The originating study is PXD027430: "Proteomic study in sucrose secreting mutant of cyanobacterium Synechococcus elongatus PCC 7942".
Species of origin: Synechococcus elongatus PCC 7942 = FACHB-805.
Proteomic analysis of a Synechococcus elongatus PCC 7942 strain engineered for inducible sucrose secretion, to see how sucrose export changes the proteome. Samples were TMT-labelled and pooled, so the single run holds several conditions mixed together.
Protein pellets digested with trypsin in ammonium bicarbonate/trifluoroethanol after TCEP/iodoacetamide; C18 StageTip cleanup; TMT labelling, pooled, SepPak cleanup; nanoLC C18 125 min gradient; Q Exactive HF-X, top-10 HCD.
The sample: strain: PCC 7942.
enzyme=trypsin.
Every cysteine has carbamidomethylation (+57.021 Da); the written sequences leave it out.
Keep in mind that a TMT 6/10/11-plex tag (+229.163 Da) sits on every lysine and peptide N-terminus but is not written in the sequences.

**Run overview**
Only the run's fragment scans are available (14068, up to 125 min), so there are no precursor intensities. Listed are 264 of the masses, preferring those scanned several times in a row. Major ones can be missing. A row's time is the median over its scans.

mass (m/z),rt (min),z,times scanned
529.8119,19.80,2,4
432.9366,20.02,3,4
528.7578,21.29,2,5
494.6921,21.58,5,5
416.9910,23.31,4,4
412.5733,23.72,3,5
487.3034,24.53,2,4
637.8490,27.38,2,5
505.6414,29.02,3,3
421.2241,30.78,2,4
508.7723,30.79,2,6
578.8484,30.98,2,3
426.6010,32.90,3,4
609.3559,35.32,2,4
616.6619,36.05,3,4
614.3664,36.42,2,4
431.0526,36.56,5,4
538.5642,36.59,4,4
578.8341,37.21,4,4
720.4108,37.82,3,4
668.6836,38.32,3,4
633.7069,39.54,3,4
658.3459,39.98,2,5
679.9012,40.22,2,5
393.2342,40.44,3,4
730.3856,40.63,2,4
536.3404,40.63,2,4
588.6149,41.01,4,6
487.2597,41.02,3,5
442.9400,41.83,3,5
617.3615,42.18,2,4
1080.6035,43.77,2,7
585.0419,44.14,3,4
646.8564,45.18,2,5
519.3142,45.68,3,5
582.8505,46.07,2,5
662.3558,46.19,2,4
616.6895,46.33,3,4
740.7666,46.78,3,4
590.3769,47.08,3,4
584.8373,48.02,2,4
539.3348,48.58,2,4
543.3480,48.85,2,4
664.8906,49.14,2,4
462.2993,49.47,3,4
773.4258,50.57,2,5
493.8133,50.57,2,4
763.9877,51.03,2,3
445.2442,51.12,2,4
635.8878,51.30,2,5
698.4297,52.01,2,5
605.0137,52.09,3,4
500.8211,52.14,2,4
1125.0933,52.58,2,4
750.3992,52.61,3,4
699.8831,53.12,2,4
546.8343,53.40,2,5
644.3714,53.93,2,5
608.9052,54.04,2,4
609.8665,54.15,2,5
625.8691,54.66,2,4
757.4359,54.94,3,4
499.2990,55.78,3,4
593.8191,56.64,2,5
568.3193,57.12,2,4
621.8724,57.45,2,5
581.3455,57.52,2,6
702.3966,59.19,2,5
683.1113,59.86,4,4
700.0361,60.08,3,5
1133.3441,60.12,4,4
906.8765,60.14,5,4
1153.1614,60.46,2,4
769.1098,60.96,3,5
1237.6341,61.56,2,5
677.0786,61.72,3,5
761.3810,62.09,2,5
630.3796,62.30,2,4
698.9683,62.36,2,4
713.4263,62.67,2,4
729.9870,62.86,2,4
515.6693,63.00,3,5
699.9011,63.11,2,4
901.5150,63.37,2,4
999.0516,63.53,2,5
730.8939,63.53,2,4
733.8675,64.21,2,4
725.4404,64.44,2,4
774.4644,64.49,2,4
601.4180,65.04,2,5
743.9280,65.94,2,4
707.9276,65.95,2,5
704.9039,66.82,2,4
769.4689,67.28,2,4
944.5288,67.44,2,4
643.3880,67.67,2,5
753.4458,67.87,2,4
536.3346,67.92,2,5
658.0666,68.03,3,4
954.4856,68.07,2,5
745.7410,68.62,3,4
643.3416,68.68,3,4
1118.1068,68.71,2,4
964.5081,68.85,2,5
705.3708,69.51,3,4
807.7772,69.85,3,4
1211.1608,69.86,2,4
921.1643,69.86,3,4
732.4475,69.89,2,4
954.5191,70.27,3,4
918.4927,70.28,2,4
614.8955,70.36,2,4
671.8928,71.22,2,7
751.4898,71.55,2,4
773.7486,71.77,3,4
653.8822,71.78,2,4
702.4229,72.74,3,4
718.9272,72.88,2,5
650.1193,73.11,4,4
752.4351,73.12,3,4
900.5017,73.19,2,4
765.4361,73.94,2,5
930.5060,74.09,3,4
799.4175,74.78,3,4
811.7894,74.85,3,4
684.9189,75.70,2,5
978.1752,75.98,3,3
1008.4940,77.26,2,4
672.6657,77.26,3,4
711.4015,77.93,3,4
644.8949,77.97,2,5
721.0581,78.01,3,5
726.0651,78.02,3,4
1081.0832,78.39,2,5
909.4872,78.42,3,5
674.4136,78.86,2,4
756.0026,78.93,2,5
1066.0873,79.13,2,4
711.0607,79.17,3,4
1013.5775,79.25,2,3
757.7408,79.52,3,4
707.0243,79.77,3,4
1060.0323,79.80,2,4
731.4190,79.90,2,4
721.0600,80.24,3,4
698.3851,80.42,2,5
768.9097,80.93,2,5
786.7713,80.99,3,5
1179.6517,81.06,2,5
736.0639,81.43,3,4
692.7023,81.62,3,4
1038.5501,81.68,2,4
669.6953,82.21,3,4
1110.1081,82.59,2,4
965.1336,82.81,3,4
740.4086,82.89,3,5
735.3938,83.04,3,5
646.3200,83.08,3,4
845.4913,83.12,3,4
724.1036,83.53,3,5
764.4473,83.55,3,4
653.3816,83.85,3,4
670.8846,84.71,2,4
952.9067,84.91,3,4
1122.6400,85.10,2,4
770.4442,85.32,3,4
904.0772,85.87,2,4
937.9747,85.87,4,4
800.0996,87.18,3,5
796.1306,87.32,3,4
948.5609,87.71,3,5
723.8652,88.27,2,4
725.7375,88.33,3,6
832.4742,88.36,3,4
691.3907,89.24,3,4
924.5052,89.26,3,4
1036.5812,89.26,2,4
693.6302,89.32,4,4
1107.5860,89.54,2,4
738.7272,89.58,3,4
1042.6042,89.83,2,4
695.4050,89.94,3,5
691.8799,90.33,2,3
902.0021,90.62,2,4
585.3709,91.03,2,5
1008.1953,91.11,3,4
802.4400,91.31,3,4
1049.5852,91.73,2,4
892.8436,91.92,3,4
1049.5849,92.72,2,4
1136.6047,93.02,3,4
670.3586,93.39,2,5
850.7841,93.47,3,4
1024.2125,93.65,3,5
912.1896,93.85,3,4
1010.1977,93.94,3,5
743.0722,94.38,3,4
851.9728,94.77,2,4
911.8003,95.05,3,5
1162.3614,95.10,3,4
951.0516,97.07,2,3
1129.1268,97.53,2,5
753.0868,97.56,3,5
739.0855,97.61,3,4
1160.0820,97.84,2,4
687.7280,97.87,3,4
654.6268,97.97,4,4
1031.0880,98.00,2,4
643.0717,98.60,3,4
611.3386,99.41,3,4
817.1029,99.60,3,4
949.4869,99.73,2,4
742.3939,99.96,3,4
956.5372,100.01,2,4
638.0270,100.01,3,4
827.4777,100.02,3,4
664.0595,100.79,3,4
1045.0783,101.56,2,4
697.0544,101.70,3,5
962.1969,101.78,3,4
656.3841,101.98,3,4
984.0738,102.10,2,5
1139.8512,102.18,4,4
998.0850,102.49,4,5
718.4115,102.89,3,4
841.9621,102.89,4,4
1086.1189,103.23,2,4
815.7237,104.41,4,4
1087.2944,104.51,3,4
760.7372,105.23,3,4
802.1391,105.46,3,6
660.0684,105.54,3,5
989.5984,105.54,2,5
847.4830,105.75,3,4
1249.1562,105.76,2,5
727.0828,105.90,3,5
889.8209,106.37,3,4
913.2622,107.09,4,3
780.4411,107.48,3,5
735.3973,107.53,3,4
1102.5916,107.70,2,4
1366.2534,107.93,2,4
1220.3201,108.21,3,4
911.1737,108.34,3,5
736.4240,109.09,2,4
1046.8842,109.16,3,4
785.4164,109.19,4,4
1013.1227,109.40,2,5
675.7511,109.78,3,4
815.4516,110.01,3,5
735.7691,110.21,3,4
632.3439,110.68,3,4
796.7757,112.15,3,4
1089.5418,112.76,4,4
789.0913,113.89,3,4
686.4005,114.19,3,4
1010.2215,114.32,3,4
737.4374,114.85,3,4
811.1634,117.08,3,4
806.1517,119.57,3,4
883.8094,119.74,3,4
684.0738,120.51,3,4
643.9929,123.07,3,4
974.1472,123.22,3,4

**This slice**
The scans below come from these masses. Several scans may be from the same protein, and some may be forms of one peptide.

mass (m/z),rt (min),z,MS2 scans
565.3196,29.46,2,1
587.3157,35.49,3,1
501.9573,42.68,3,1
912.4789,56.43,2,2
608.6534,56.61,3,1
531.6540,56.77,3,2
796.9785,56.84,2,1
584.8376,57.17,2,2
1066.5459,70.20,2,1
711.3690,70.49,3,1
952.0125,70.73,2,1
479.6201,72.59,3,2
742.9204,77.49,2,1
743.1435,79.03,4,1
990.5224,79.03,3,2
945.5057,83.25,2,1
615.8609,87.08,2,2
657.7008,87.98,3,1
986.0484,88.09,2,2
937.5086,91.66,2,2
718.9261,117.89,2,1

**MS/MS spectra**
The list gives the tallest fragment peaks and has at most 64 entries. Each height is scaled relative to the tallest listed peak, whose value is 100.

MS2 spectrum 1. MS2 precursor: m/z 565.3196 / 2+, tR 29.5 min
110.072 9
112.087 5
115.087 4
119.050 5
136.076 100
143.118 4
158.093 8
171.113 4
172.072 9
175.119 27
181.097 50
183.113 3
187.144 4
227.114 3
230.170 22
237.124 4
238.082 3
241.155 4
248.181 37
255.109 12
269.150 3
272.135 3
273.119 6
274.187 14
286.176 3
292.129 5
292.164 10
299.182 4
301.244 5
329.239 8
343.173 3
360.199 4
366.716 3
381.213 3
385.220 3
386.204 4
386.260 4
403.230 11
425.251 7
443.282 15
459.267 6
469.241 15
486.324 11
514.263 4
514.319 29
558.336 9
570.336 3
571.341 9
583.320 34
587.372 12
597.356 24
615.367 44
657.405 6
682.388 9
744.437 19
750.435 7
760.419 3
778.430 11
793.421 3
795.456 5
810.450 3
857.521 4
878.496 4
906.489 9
Possible sequences: no confident match

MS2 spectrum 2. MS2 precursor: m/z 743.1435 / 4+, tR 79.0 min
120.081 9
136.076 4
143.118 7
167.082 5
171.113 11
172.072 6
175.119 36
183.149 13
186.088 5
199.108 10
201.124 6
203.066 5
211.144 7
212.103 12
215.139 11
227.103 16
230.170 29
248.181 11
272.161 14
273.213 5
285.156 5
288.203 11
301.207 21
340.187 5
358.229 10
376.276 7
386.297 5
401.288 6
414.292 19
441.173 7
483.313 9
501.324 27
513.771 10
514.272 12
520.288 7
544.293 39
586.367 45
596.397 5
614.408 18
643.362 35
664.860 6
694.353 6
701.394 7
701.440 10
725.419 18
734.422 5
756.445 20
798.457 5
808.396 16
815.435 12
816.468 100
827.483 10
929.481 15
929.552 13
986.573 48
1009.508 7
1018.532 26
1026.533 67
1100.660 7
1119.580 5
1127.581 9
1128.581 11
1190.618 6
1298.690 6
Possible sequences:
* AQDVIANGGTPEIGNLATPINSSPFTR | 0.90
Identified fragments:
120.081,imm(F)
175.119,y1
230.170,tag ion
273.213,a1
285.156,internal IGN
301.207,b1
340.187,internal PEI
520.288,y4
544.293,b3
643.362,b4
694.353,y6
756.445,b5
808.396,y7
827.483,b6
1018.532,y9
1119.580,y10
1190.618,y11

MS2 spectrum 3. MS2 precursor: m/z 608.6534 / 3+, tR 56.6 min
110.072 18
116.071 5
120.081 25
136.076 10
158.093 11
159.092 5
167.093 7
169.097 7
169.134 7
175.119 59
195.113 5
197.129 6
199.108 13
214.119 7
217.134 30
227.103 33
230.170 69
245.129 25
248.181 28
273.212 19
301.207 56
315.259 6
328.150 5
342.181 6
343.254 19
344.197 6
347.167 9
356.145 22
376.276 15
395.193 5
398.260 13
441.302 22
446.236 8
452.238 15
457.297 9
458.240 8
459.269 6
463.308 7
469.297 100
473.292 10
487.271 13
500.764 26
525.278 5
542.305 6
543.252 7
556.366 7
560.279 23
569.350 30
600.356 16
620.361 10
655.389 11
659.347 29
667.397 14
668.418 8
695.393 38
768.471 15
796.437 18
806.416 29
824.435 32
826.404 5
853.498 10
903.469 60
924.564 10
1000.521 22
Possible sequences:
* APAPEEPPFVNVGDR | 0.99
Identified fragments:
120.081,imm(F)
158.093,y1-NH3
169.097,internal PA
175.119,y1
195.113,internal PP
199.108,internal PE-CO
214.119,internal VN
217.134,internal PF-CO
227.103,internal PE
230.170,tag ion
245.129,internal PF
273.212,a1
301.207,b1
342.181,internal PPF
344.197,internal PFV
347.167,y3
356.145,internal PEE
395.193,internal PAPE
398.260,b2
441.302,a3
446.236,y4
452.238,y8^2
458.240,internal PFVN
469.297,b3
500.764,y9^2
543.252,y5-NH3
560.279,y5
659.347,y6
667.397,a5
695.393,b5
796.437,a6
806.416,y7
824.435,b6
903.469,y8
1000.521,y9

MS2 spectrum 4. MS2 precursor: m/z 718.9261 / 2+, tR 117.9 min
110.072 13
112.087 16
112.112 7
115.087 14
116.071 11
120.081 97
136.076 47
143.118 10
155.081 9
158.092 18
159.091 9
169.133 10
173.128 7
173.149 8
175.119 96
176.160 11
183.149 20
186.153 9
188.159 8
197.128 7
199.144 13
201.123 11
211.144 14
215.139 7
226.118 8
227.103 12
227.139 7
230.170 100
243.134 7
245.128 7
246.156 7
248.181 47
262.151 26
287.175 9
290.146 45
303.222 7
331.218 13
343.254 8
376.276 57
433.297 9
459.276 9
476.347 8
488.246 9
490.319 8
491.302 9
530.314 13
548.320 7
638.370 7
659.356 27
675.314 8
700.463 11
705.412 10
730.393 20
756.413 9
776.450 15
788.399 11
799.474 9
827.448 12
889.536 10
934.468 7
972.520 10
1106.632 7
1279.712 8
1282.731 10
Possible sequences:
* TFINALPIYR | 0.99
Identified fragments:
112.087,imm(R-NH3)
120.081,imm(F)
136.076,imm(Y)
158.092,y1-NH3
175.119,y1
230.170,tag ion
303.222,a1
331.218,b1
548.320,y4
705.412,b4
776.450,b5
889.536,b6
1106.632,y9

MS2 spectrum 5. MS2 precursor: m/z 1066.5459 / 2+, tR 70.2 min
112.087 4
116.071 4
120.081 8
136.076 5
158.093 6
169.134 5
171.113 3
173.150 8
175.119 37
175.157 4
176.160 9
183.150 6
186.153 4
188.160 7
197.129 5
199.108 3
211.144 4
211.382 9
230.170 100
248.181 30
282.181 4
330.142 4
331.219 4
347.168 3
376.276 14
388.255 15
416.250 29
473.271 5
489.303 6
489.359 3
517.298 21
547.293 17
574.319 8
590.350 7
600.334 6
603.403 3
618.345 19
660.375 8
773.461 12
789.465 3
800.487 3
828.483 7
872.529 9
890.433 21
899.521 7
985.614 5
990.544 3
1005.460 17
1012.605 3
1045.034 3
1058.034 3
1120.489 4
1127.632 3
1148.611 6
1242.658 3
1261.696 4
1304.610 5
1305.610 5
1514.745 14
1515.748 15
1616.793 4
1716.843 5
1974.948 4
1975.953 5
Possible sequences:
* WTTPIALDDNSQTLGDR | 0.99
Identified fragments:
112.087,imm(R-NH3)
158.093,y1-NH3
171.113,internal LG
175.119,y1
183.150,internal PI-CO
199.108,internal TP
211.144,internal PI
230.170,tag ion
282.181,internal PIA
330.142,y3-NH3
347.168,y3
388.255,a1
416.250,b1
489.303,a2
517.298,b2
590.350,a3
600.334,b3-H2O
618.345,b3
800.487,a5
828.483,b5
890.433,y8
899.521,b6
1005.460,y9
1012.605,b7
1058.034,precursor-NH3^2
1120.489,y10
1127.632,b8
1242.658,b9
1304.610,y12
1305.610,y12+i
1514.745,y14
1515.748,y14+i
1716.843,y16

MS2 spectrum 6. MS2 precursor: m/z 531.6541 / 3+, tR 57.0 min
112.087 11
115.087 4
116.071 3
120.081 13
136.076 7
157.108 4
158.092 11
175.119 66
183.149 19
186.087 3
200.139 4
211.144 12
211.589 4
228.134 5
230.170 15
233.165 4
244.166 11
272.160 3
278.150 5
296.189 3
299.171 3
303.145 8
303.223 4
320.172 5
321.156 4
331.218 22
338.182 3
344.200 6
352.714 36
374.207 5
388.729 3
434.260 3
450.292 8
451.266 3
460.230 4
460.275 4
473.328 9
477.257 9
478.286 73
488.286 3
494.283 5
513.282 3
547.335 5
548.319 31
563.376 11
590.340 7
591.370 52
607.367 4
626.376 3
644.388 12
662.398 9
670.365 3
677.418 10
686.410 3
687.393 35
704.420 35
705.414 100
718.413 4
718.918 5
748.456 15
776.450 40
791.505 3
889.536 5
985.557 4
Compared with scan 4, the neutral mass is about 156.10 Da heavier. Recurring here: that scan's b1, b4, b5, b6 and y1. Moved by the same mass: scan 4's y4 to 704.420 (y5 here).
Possible sequences:
* TFINALPIYRR | 0.90
* TFINALPIRYR | 0.10
These differ by one swap of neighbours.
Identified fragments under the best match:
112.087,imm(R-NH3)
120.081,imm(F)
136.076,imm(Y)
157.108,y1-H2O
158.092,y1-NH3
175.119,y1
183.149,internal LP-CO
186.087,internal NA
200.139,internal IN-CO
211.144,internal LP
228.134,internal IN
230.170,tag ion
299.171,internal INA
303.223,a1
320.172,internal YR
331.218,b1
344.200,y5-NH3^2
352.714,y5^2
374.207,internal PIY
450.292,a2
460.275,b2-H2O
477.257,y3-NH3
478.286,b2
494.283,y3
563.376,a3
590.340,y4-NH3
591.370,b3
607.367,y4
677.418,a4
704.420,y5
705.414,b4
748.456,a5
776.450,b5
889.536,b6
985.557,y8-NH3

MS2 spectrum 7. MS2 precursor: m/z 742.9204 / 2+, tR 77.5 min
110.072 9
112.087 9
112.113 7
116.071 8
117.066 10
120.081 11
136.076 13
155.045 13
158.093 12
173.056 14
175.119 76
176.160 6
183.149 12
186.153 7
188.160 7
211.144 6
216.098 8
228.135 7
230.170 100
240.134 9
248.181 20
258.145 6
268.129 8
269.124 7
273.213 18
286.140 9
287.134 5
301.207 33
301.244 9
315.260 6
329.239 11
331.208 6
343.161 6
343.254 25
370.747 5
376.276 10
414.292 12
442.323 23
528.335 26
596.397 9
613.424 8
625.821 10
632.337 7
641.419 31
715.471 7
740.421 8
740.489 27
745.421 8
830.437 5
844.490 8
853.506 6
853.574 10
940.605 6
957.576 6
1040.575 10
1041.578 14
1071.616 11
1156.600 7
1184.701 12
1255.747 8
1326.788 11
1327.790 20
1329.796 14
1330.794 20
Possible sequences:
* VFTYLQSLER | 0.90
Identified fragments:
112.087,imm(R-NH3)
120.081,imm(F)
136.076,imm(Y)
158.093,y1-NH3
175.119,y1
230.170,tag ion
287.134,y2-NH3
301.244,a1
329.239,b1
632.337,y5
740.421,b4
745.421,y6
853.506,b5
1156.600,y9
Likely also present: ALNLVLSQIER/2 at m/z 742.95, with b2 414.292, b3 528.335, b4 641.419, b5 740.489, y7 844.490, b6 853.574, b7 940.605, y8 957.576, y9 1071.616, y10 1184.701

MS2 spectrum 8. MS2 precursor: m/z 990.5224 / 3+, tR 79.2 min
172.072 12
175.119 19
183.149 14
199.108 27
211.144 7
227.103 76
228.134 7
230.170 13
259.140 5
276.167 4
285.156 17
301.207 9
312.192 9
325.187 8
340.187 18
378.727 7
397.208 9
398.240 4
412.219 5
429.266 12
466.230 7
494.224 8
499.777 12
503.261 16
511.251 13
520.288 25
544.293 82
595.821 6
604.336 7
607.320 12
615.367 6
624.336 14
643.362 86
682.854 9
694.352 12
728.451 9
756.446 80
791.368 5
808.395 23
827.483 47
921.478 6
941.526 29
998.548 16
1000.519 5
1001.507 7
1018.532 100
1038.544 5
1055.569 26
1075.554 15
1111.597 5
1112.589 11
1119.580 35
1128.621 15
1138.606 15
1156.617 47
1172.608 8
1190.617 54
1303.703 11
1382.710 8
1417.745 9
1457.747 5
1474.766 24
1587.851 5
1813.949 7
The same neutral mass as scan 2, in a different charge state and at about the same time. Recurring here: scan 2's b6, y1, y4, y6, y7, y9, y10 and y11.
Possible sequences:
* AQDVIANGGTPEIGNLATPINSSPFTR | 0.99
Identified fragments:
172.072,internal NG
175.119,y1
183.149,internal PI-CO
199.108,internal TP
211.144,internal PI
227.103,internal PE
228.134,internal NL
230.170,tag ion
259.140,y2-NH3
276.167,y2
285.156,internal IGN
301.207,b1
312.192,internal TPI
325.187,internal PIN
340.187,internal PEI
397.208,internal PEIG
398.240,internal VIAN
412.219,internal PINS
429.266,b2
503.261,y4-NH3
511.251,internal PEIGN
520.288,y4
544.293,b3
607.320,y5
615.367,a4
624.336,internal PEIGNL
643.362,b4
694.352,y6
728.451,a5
756.446,b5
791.368,y7-NH3
808.395,y7
827.483,b6
921.478,y8
941.526,b7
998.548,b8
1000.519,y9-H2O
1001.507,y9-NH3
1018.532,y9
1038.544,b9-NH3
1055.569,b9
1119.580,y10
1128.621,a10
1138.606,b10-H2O
1156.617,b10
1172.608,y11-H2O
1190.617,y11
1303.703,y12
1382.710,b12
1417.745,y13
1457.747,y14-NH3
1474.766,y14
1587.851,y15
1813.949,y17

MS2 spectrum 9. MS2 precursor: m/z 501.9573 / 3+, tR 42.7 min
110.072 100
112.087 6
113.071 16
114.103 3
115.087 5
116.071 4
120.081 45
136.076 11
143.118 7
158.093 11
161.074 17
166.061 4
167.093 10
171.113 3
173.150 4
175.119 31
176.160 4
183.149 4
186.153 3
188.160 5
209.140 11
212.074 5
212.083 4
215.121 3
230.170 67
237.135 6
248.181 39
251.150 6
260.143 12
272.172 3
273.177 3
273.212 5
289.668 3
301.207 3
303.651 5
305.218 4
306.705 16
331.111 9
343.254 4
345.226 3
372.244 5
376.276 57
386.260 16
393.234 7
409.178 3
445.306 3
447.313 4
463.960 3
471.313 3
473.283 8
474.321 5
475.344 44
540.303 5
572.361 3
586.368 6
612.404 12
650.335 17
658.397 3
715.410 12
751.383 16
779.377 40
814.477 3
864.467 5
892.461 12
Possible sequences:
* GTDFELHVK | 0.99
Identified fragments:
110.072,imm(H)
120.081,imm(F)
209.140,internal HV-CO
230.170,tag ion
237.135,internal HV
251.150,internal LH
306.705,y3^2
376.276,y1
475.344,y2
612.404,y3
650.335,b4
751.383,a5
779.377,b5
864.467,a6
892.461,b6

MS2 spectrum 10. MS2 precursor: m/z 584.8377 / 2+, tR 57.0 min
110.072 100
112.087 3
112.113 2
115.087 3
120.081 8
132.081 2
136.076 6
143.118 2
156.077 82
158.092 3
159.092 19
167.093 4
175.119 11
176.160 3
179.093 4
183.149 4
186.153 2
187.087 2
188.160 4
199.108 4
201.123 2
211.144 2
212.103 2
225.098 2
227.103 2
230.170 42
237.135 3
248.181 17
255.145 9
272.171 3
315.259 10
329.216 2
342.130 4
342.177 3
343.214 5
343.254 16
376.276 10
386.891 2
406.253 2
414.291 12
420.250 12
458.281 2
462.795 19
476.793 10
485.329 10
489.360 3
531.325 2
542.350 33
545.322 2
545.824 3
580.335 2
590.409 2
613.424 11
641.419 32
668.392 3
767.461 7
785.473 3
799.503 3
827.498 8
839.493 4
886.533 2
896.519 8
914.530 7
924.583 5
Possible sequences:
* IAAGVWSVH | 0.99
Identified fragments:
110.072,imm(H)
156.077,y1
159.092,imm(W)
230.170,tag ion
237.135,y2-H2O
255.145,y2
315.259,a1
342.177,y3
343.254,b1
414.291,b2
485.329,b3
542.350,b4
613.424,a5
641.419,b5
799.503,a6
827.498,b6
886.533,a7
896.519,b7-H2O
914.530,b7

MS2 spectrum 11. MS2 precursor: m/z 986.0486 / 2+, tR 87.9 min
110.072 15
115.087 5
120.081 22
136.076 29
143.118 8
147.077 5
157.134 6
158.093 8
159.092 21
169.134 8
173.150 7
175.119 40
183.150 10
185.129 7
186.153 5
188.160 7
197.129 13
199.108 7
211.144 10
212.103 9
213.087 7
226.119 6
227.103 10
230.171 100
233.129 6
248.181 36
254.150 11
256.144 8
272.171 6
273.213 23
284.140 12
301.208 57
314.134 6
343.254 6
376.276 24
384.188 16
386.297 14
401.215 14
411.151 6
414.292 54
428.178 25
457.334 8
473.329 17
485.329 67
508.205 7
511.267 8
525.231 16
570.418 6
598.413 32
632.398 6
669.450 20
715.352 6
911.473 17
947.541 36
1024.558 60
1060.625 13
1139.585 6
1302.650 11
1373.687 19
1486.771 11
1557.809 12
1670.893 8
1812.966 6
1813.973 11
Possible sequences:
* ALAIAYDLPVWQPER | 0.99
Identified fragments:
136.076,imm(Y)
157.134,internal LA-CO
158.093,y1-NH3
159.092,imm(W)
169.134,internal PV-CO
175.119,y1
183.150,internal LP-CO
185.129,internal LA
197.129,internal PV
199.108,internal PE-CO
211.144,internal LP
226.119,internal QP
227.103,internal PE
230.171,tag ion
273.213,a1
301.208,b1
384.188,y3-NH3
386.297,a2
401.215,y3
414.292,b2
457.334,a3
485.329,b3
511.267,y4-H2O
570.418,a4
598.413,b4
669.450,b5
715.352,y5
911.473,y7
947.541,b7
1024.558,y8
1060.625,b8
1139.585,y9
1302.650,y10
1373.687,y11
1486.771,y12
1557.809,y13
1670.893,y14

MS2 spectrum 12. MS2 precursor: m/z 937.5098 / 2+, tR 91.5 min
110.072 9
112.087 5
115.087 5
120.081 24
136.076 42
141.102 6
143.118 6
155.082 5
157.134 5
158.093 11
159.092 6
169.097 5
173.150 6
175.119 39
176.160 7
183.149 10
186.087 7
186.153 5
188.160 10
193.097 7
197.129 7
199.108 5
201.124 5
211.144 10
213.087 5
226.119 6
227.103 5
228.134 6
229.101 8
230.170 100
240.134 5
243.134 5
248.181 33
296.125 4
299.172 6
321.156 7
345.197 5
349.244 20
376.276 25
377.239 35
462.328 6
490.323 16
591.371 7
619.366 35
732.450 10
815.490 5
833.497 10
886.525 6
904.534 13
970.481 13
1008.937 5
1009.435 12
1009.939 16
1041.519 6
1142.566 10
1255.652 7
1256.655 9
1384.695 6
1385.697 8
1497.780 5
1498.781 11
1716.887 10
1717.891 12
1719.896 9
Possible sequences:
* FLEITAPMVGTFYR | 0.99
Identified fragments:
112.087,imm(R-NH3)
120.081,imm(F)
136.076,imm(Y)
141.102,internal AP-CO
158.093,y1-NH3
169.097,internal AP
175.119,y1
229.101,internal PM
230.170,tag ion
243.134,internal LE
321.156,y2-NH3
349.244,a1
377.239,b1
462.328,a2
490.323,b2
591.371,a3
619.366,b3
732.450,b4
815.490,b5-H2O
833.497,b5
886.525,b6-H2O
904.534,b6
970.481,y8
1041.519,y9
1142.566,y10
1255.652,y11
1256.655,y11+i
1384.695,y12
1385.697,y12+i
1497.780,y13

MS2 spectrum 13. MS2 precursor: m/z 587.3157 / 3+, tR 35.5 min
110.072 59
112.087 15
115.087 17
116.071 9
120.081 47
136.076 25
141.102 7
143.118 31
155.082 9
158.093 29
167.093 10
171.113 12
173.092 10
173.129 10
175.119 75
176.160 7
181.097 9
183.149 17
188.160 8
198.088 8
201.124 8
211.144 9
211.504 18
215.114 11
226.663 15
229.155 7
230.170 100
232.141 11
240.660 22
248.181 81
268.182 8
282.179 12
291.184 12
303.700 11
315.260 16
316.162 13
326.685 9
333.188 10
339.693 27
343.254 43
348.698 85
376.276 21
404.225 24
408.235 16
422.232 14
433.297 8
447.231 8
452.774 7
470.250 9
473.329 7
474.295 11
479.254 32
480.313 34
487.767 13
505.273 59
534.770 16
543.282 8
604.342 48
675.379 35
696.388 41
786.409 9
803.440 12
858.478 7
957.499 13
Possible sequences:
* IHTDFNQAVTATGR | 0.99
Identified fragments:
110.072,imm(H)
112.087,imm(R-NH3)
120.081,imm(F)
143.118,internal AV-CO
155.082,internal TA-H2O
158.093,y1-NH3
171.113,internal AV
173.092,internal TA
173.129,internal VT-CO
175.119,y1
201.124,internal VT
215.114,y2-NH3
230.170,tag ion
232.141,y2
240.660,b2^2
282.179,b3-H2O^2
291.184,b3^2
315.260,a1
316.162,y3-NH3
333.188,y3
339.693,b4-H2O^2
343.254,b1
348.698,b4^2
404.225,y4
422.232,b5^2
470.250,b6-H2O^2
479.254,b6^2
480.313,b2
505.273,y5
534.770,b7-NH3^2
543.282,b7^2
604.342,y6
675.379,y7
696.388,b4
786.409,y8-NH3
803.440,y8
957.499,b6

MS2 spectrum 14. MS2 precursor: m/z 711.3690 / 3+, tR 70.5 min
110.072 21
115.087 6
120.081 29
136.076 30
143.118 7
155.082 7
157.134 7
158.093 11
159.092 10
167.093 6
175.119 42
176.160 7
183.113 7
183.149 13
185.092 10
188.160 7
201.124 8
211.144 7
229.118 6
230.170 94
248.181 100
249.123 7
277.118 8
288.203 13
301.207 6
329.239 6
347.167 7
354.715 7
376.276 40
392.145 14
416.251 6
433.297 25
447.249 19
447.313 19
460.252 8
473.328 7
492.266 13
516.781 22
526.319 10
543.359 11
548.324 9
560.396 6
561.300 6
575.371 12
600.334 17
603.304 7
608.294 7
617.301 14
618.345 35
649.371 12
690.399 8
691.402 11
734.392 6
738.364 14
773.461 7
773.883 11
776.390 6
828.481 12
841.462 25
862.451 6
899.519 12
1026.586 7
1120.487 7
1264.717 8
Same neutral mass as scan 5, in a different charge state and at about the same time. The peaks in common include scan 5's b1, b3, b5, b6, y1, y3 and y10.
Possible sequences:
* WTTPIALDDNSQTLGDR | 0.99
Identified fragments:
158.093,y1-NH3
159.092,imm(W)
175.119,y1
230.170,tag ion
347.167,y3
416.251,b1
460.252,y4
561.300,y5
600.334,b3-H2O
618.345,b3
776.390,y7
828.481,b5
899.519,b6
1120.487,y10

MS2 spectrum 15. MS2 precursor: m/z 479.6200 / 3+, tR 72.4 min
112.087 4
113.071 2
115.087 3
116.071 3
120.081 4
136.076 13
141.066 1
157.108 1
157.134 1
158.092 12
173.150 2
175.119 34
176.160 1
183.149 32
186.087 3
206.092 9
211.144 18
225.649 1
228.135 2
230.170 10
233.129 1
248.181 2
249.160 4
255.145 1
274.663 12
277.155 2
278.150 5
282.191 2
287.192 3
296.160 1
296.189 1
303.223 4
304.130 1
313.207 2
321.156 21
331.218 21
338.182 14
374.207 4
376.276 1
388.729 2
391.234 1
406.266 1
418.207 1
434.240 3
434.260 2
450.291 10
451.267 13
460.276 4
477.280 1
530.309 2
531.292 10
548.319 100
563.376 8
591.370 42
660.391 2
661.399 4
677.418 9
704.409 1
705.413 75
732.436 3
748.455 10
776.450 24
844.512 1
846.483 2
The same neutral mass as scan 4, in a different charge state, but 45 min earlier. The peaks in common include scan 4's b1, b4, b5, y1 and y4.
Possible sequences:
* TFINALPIYR | 0.99
Identified fragments:
112.087,imm(R-NH3)
120.081,imm(F)
136.076,imm(Y)
157.108,y1-H2O
158.092,y1-NH3
175.119,y1
183.149,internal LP-CO
186.087,internal NA
211.144,internal LP
228.135,internal IN
230.170,tag ion
249.160,internal IY-CO
274.663,y4^2
277.155,internal IY
303.223,a1
321.156,y2-NH3
331.218,b1
338.182,y2
374.207,internal PIY
434.240,y3-NH3
450.291,a2
451.267,y3
460.276,b2-H2O
530.309,y4-H2O
531.292,y4-NH3
548.319,y4
563.376,a3
591.370,b3
661.399,y5
677.418,a4
705.413,b4
732.436,y6
748.455,a5
776.450,b5
846.483,y7

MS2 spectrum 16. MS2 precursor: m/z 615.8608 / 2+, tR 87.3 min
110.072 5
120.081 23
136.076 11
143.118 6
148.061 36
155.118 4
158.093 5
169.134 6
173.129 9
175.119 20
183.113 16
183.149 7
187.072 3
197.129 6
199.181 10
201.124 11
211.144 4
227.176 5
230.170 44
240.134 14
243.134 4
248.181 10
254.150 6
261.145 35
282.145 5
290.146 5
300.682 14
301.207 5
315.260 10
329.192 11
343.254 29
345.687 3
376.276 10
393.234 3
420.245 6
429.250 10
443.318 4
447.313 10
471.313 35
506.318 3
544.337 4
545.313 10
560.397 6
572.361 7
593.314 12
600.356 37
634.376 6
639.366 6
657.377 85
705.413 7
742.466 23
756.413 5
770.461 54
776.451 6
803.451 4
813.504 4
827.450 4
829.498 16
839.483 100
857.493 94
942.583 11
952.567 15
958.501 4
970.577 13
Possible sequences:
* LQEGLSLLE | 0.99
Identified fragments:
148.061,y1
173.129,internal LS-CO
183.113,internal LS-H2O
187.072,internal EG
199.181,internal LL-CO
201.124,internal LS
227.176,internal LL
230.170,tag ion
243.134,y2-H2O
261.145,y2
315.260,a1
343.254,b1
443.318,a2
471.313,b2
572.361,a3
600.356,b3
639.366,b4-H2O
657.377,b4
742.466,a5
770.461,b5
829.498,a6
839.483,b6-H2O
857.493,b6
942.583,a7
952.567,b7-H2O
970.577,b7

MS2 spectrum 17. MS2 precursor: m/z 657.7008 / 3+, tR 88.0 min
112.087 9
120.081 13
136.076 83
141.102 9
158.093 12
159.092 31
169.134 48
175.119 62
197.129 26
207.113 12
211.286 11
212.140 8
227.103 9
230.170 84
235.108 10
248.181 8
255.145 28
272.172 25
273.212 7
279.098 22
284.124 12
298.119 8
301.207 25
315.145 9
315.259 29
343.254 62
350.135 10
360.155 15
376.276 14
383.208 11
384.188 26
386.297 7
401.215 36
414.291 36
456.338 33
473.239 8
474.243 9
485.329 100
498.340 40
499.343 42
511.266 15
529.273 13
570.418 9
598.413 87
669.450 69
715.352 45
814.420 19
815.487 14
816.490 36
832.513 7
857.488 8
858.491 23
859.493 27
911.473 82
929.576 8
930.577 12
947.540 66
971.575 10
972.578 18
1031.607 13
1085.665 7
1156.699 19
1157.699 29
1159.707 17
The same neutral mass as scan 11, in a different charge state and at about the same time. Shared peaks include scan 11's b3, b4, b5, b7, y1, y3, y5 and y7.
Possible sequences:
* ALAIAYDLPVWQPER | 0.99
Identified fragments:
112.087,imm(R-NH3)
136.076,imm(Y)
158.093,y1-NH3
159.092,imm(W)
169.134,internal PV-CO
175.119,y1
197.129,internal PV
207.113,internal AY-CO
227.103,internal PE
230.170,tag ion
235.108,internal AY
273.212,a1
279.098,internal YD
301.207,b1
315.145,internal WQ
350.135,internal AYD
383.208,y3-H2O
384.188,y3-NH3
386.297,a2
401.215,y3
414.291,b2
485.329,b3
511.266,y4-H2O
529.273,y4
570.418,a4
598.413,b4
669.450,b5
715.352,y5
814.420,y6
832.513,b6
911.473,y7
947.540,b7

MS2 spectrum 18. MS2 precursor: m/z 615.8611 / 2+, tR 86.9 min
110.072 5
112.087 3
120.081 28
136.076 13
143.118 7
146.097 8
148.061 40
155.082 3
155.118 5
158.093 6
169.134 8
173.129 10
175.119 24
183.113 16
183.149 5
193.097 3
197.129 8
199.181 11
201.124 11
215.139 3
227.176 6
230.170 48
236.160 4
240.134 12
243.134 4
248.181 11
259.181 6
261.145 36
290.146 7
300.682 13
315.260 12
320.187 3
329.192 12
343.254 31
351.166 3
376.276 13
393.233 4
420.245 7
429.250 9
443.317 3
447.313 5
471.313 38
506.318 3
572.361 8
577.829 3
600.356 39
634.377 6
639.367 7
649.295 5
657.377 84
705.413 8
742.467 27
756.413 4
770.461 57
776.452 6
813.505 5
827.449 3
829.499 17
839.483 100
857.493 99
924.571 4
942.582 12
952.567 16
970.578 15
Same precursor as scan 16 and at about the same time. Recurring here: scan 16's b2, b3, b4, b5, b6, b7, y1 and y2.
Possible sequences:
* LQEGLSLLE | 0.99
Identified fragments:
148.061,y1
173.129,internal LS-CO
183.113,internal LS-H2O
199.181,internal LL-CO
201.124,internal LS
227.176,internal LL
230.170,tag ion
243.134,y2-H2O
261.145,y2
315.260,a1
343.254,b1
443.317,a2
471.313,b2
572.361,a3
600.356,b3
639.367,b4-H2O
657.377,b4
742.467,a5
770.461,b5
829.499,a6
839.483,b6-H2O
857.493,b6
942.582,a7
952.567,b7-H2O
970.578,b7

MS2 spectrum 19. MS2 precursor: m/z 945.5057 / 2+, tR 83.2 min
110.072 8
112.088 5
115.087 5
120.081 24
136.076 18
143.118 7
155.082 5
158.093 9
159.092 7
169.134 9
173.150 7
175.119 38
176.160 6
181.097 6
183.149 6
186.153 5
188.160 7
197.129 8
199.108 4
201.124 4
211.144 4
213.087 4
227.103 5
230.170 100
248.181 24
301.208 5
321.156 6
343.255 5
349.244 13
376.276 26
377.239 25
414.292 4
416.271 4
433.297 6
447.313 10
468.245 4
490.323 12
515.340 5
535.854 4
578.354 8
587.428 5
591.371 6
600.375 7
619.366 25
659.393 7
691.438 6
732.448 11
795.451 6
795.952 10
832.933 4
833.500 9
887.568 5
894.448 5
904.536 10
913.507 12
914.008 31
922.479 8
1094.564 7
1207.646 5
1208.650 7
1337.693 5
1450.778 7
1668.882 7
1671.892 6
Relative to scan 12, the neutral mass is about 15.99 Da heavier. The peaks in common include that scan's b1, b2, b3, b4, b5, b6 and y1.
Possible sequences:
* FLEITAPM(ox)VGTFYR | 0.99
Identified fragments:
112.088,imm(R-NH3)
120.081,imm(F)
136.076,imm(Y)
158.093,y1-NH3
175.119,y1
230.170,tag ion
321.156,y2-NH3
349.244,a1
377.239,b1
490.323,b2
591.371,a3
619.366,b3
732.448,b4
833.500,b5
904.536,b6
913.507,precursor-CH4SO^2
922.479,y8-CH4SO
1094.564,y10-CH4SO
1207.646,y11-CH4SO
1208.650,y11-CH4SO+i

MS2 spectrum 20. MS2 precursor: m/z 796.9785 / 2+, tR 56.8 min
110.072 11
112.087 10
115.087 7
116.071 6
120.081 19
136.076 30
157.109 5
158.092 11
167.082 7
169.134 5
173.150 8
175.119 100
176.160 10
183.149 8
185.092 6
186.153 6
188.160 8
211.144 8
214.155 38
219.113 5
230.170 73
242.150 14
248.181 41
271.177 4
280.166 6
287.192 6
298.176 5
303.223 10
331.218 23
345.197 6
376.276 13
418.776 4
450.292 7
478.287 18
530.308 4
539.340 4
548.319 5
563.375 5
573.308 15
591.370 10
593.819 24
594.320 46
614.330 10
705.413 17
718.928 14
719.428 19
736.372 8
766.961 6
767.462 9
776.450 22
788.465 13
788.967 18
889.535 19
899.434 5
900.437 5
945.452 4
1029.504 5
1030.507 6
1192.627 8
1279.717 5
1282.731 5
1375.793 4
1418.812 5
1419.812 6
Same neutral mass as scan 6, in a different charge state and at about the same time. Shared peaks include scan 6's b1, b2, b3, b4, b5, b6 and y1.
Possible sequences:
* TFINALPIYRR | 0.99
Identified fragments:
112.087,imm(R-NH3)
120.081,imm(F)
136.076,imm(Y)
157.109,y1-H2O
158.092,y1-NH3
175.119,y1
230.170,tag ion
303.223,a1
331.218,b1
450.292,a2
478.287,b2
530.308,internal PIYR
563.375,a3
591.370,b3
705.413,b4
776.450,b5
788.465,precursor-NH3^2
788.967,precursor-NH3^2+i
889.535,b6

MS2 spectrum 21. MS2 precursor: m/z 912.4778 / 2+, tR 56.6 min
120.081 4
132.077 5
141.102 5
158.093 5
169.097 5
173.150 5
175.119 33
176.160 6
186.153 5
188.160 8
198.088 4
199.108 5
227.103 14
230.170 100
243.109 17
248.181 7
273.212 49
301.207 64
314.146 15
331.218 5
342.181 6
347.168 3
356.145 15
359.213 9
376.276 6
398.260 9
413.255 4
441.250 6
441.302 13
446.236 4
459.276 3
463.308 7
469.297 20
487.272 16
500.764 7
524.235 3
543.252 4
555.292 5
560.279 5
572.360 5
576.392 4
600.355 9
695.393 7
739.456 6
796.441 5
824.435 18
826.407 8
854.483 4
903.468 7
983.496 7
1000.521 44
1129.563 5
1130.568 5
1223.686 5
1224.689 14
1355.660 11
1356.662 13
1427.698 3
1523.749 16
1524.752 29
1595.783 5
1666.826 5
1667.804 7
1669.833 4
The same neutral mass as scan 3, in a different charge state and at about the same time. Recurring here: scan 3's b6, y1, y3, y4, y5, y8, y9 and y9^2.
Possible sequences:
* APAPEEPPFVNVGDR | 0.99
Identified fragments:
120.081,imm(F)
141.102,internal PA-CO
158.093,y1-NH3
169.097,internal PA
175.119,y1
199.108,internal PE-CO
227.103,internal PE
230.170,tag ion
273.212,a1
301.207,b1
342.181,internal PPF
347.168,y3
356.145,internal PEE
398.260,b2
441.250,internal PPFV
441.302,a3
446.236,y4
469.297,b3
500.764,y9^2
524.235,internal PAPEE
543.252,y5-NH3
555.292,internal PPFVN
560.279,y5
695.393,b5
796.441,a6
824.435,b6
903.468,y8
983.496,y9-NH3
1000.521,y9
1129.563,y10
1130.568,y10+i
1355.660,y12
1356.662,y12+i
1523.749,y14

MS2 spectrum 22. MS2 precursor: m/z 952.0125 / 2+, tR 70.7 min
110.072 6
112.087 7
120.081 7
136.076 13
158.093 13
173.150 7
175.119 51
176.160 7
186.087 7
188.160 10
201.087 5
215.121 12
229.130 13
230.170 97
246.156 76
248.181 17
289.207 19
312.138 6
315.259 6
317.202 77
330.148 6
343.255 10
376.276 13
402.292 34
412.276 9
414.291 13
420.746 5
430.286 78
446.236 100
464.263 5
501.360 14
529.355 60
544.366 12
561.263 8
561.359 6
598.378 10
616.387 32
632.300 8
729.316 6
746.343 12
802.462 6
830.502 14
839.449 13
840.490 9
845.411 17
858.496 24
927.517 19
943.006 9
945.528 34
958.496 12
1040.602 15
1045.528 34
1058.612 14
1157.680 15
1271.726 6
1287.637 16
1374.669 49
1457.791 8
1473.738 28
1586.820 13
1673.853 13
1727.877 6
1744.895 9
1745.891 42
Possible sequences:
* SQPWAIVAYPM(ox)PAAR | 0.55
* GDQAWTPKDRDR | 0.10
More than one peptide fits the precursor and some of the fragments.
Identified fragments under the best match:
112.087,imm(R-NH3)
136.076,imm(Y)
158.093,y1-NH3
175.119,y1
229.130,y2-NH3
230.170,tag ion
246.156,y2
289.207,a1
317.202,b1
943.006,precursor-H2O^2
1586.820,b12
Likely also present: LAFYDYVGNSPAK/2 at m/z 952.02, with y1 376.276, b2 414.291, y3 544.366, b3 561.359, y6 802.462, b5 839.449

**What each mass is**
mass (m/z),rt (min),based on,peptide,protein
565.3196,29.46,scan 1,unknown,-
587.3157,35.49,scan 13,IHTDFNQAVTATGR,polA
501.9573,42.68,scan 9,GTDFELHVK,accB
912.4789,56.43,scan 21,APAPEEPPFVNVGDR,accB
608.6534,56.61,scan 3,APAPEEPPFVNVGDR,accB
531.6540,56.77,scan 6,TFINALPIYRR,psaL
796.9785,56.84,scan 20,TFINALPIYRR,psaL
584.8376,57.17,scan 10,IAAGVWSVH,psaL
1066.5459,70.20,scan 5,WTTPIALDDNSQTLGDR,fmt
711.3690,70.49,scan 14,WTTPIALDDNSQTLGDR,fmt
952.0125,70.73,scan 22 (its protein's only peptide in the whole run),SQPWAIVAYPM(ox)PAAR (uncertain),"Zinc protease protein (Q31RB1), if the peptide is right (rests on one peptide)"
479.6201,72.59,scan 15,TFINALPIYR,psaL
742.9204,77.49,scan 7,VFTYLQSLER,polA
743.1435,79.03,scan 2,AQDVIANGGTPEIGNLATPINSSPFTR,psaL
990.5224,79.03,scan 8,AQDVIANGGTPEIGNLATPINSSPFTR,psaL
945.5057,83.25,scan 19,FLEITAPM(ox)VGTFYR,accB
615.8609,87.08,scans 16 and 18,LQEGLSLLE,fmt
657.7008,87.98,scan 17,ALAIAYDLPVWQPER,fmt
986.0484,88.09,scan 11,ALAIAYDLPVWQPER,fmt
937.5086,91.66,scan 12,FLEITAPMVGTFYR,accB
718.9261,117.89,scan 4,TFINALPIYR,psaL

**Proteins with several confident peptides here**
- Scans 2, 4, 6, 8, 10, 15 and 20: 4 peptides of Photosystem I reaction center subunit XI (psaL, P95822). These scans cover residues 2-39 and 158-166 of its 166 residues.
- Scans 3, 9, 12, 19 and 21: 3 peptides of Biotin carboxyl carrier protein of acetyl-CoA carboxylase (accB, Q54761). These scans cover residues 27-35 and 80-108 of its 158 residues.
- Scans 5, 11, 14, 16, 17 and 18: 3 peptides of Methionyl-tRNA formyltransferase (fmt, Q31LC9). These scans cover residues 51-65, 153-169 and 319-327 of its 327 residues.
- Scans 7 and 13: 2 peptides of DNA polymerase I (polA, Q31RU3). These scans cover residues 666-679 and 807-816 of its 953 residues.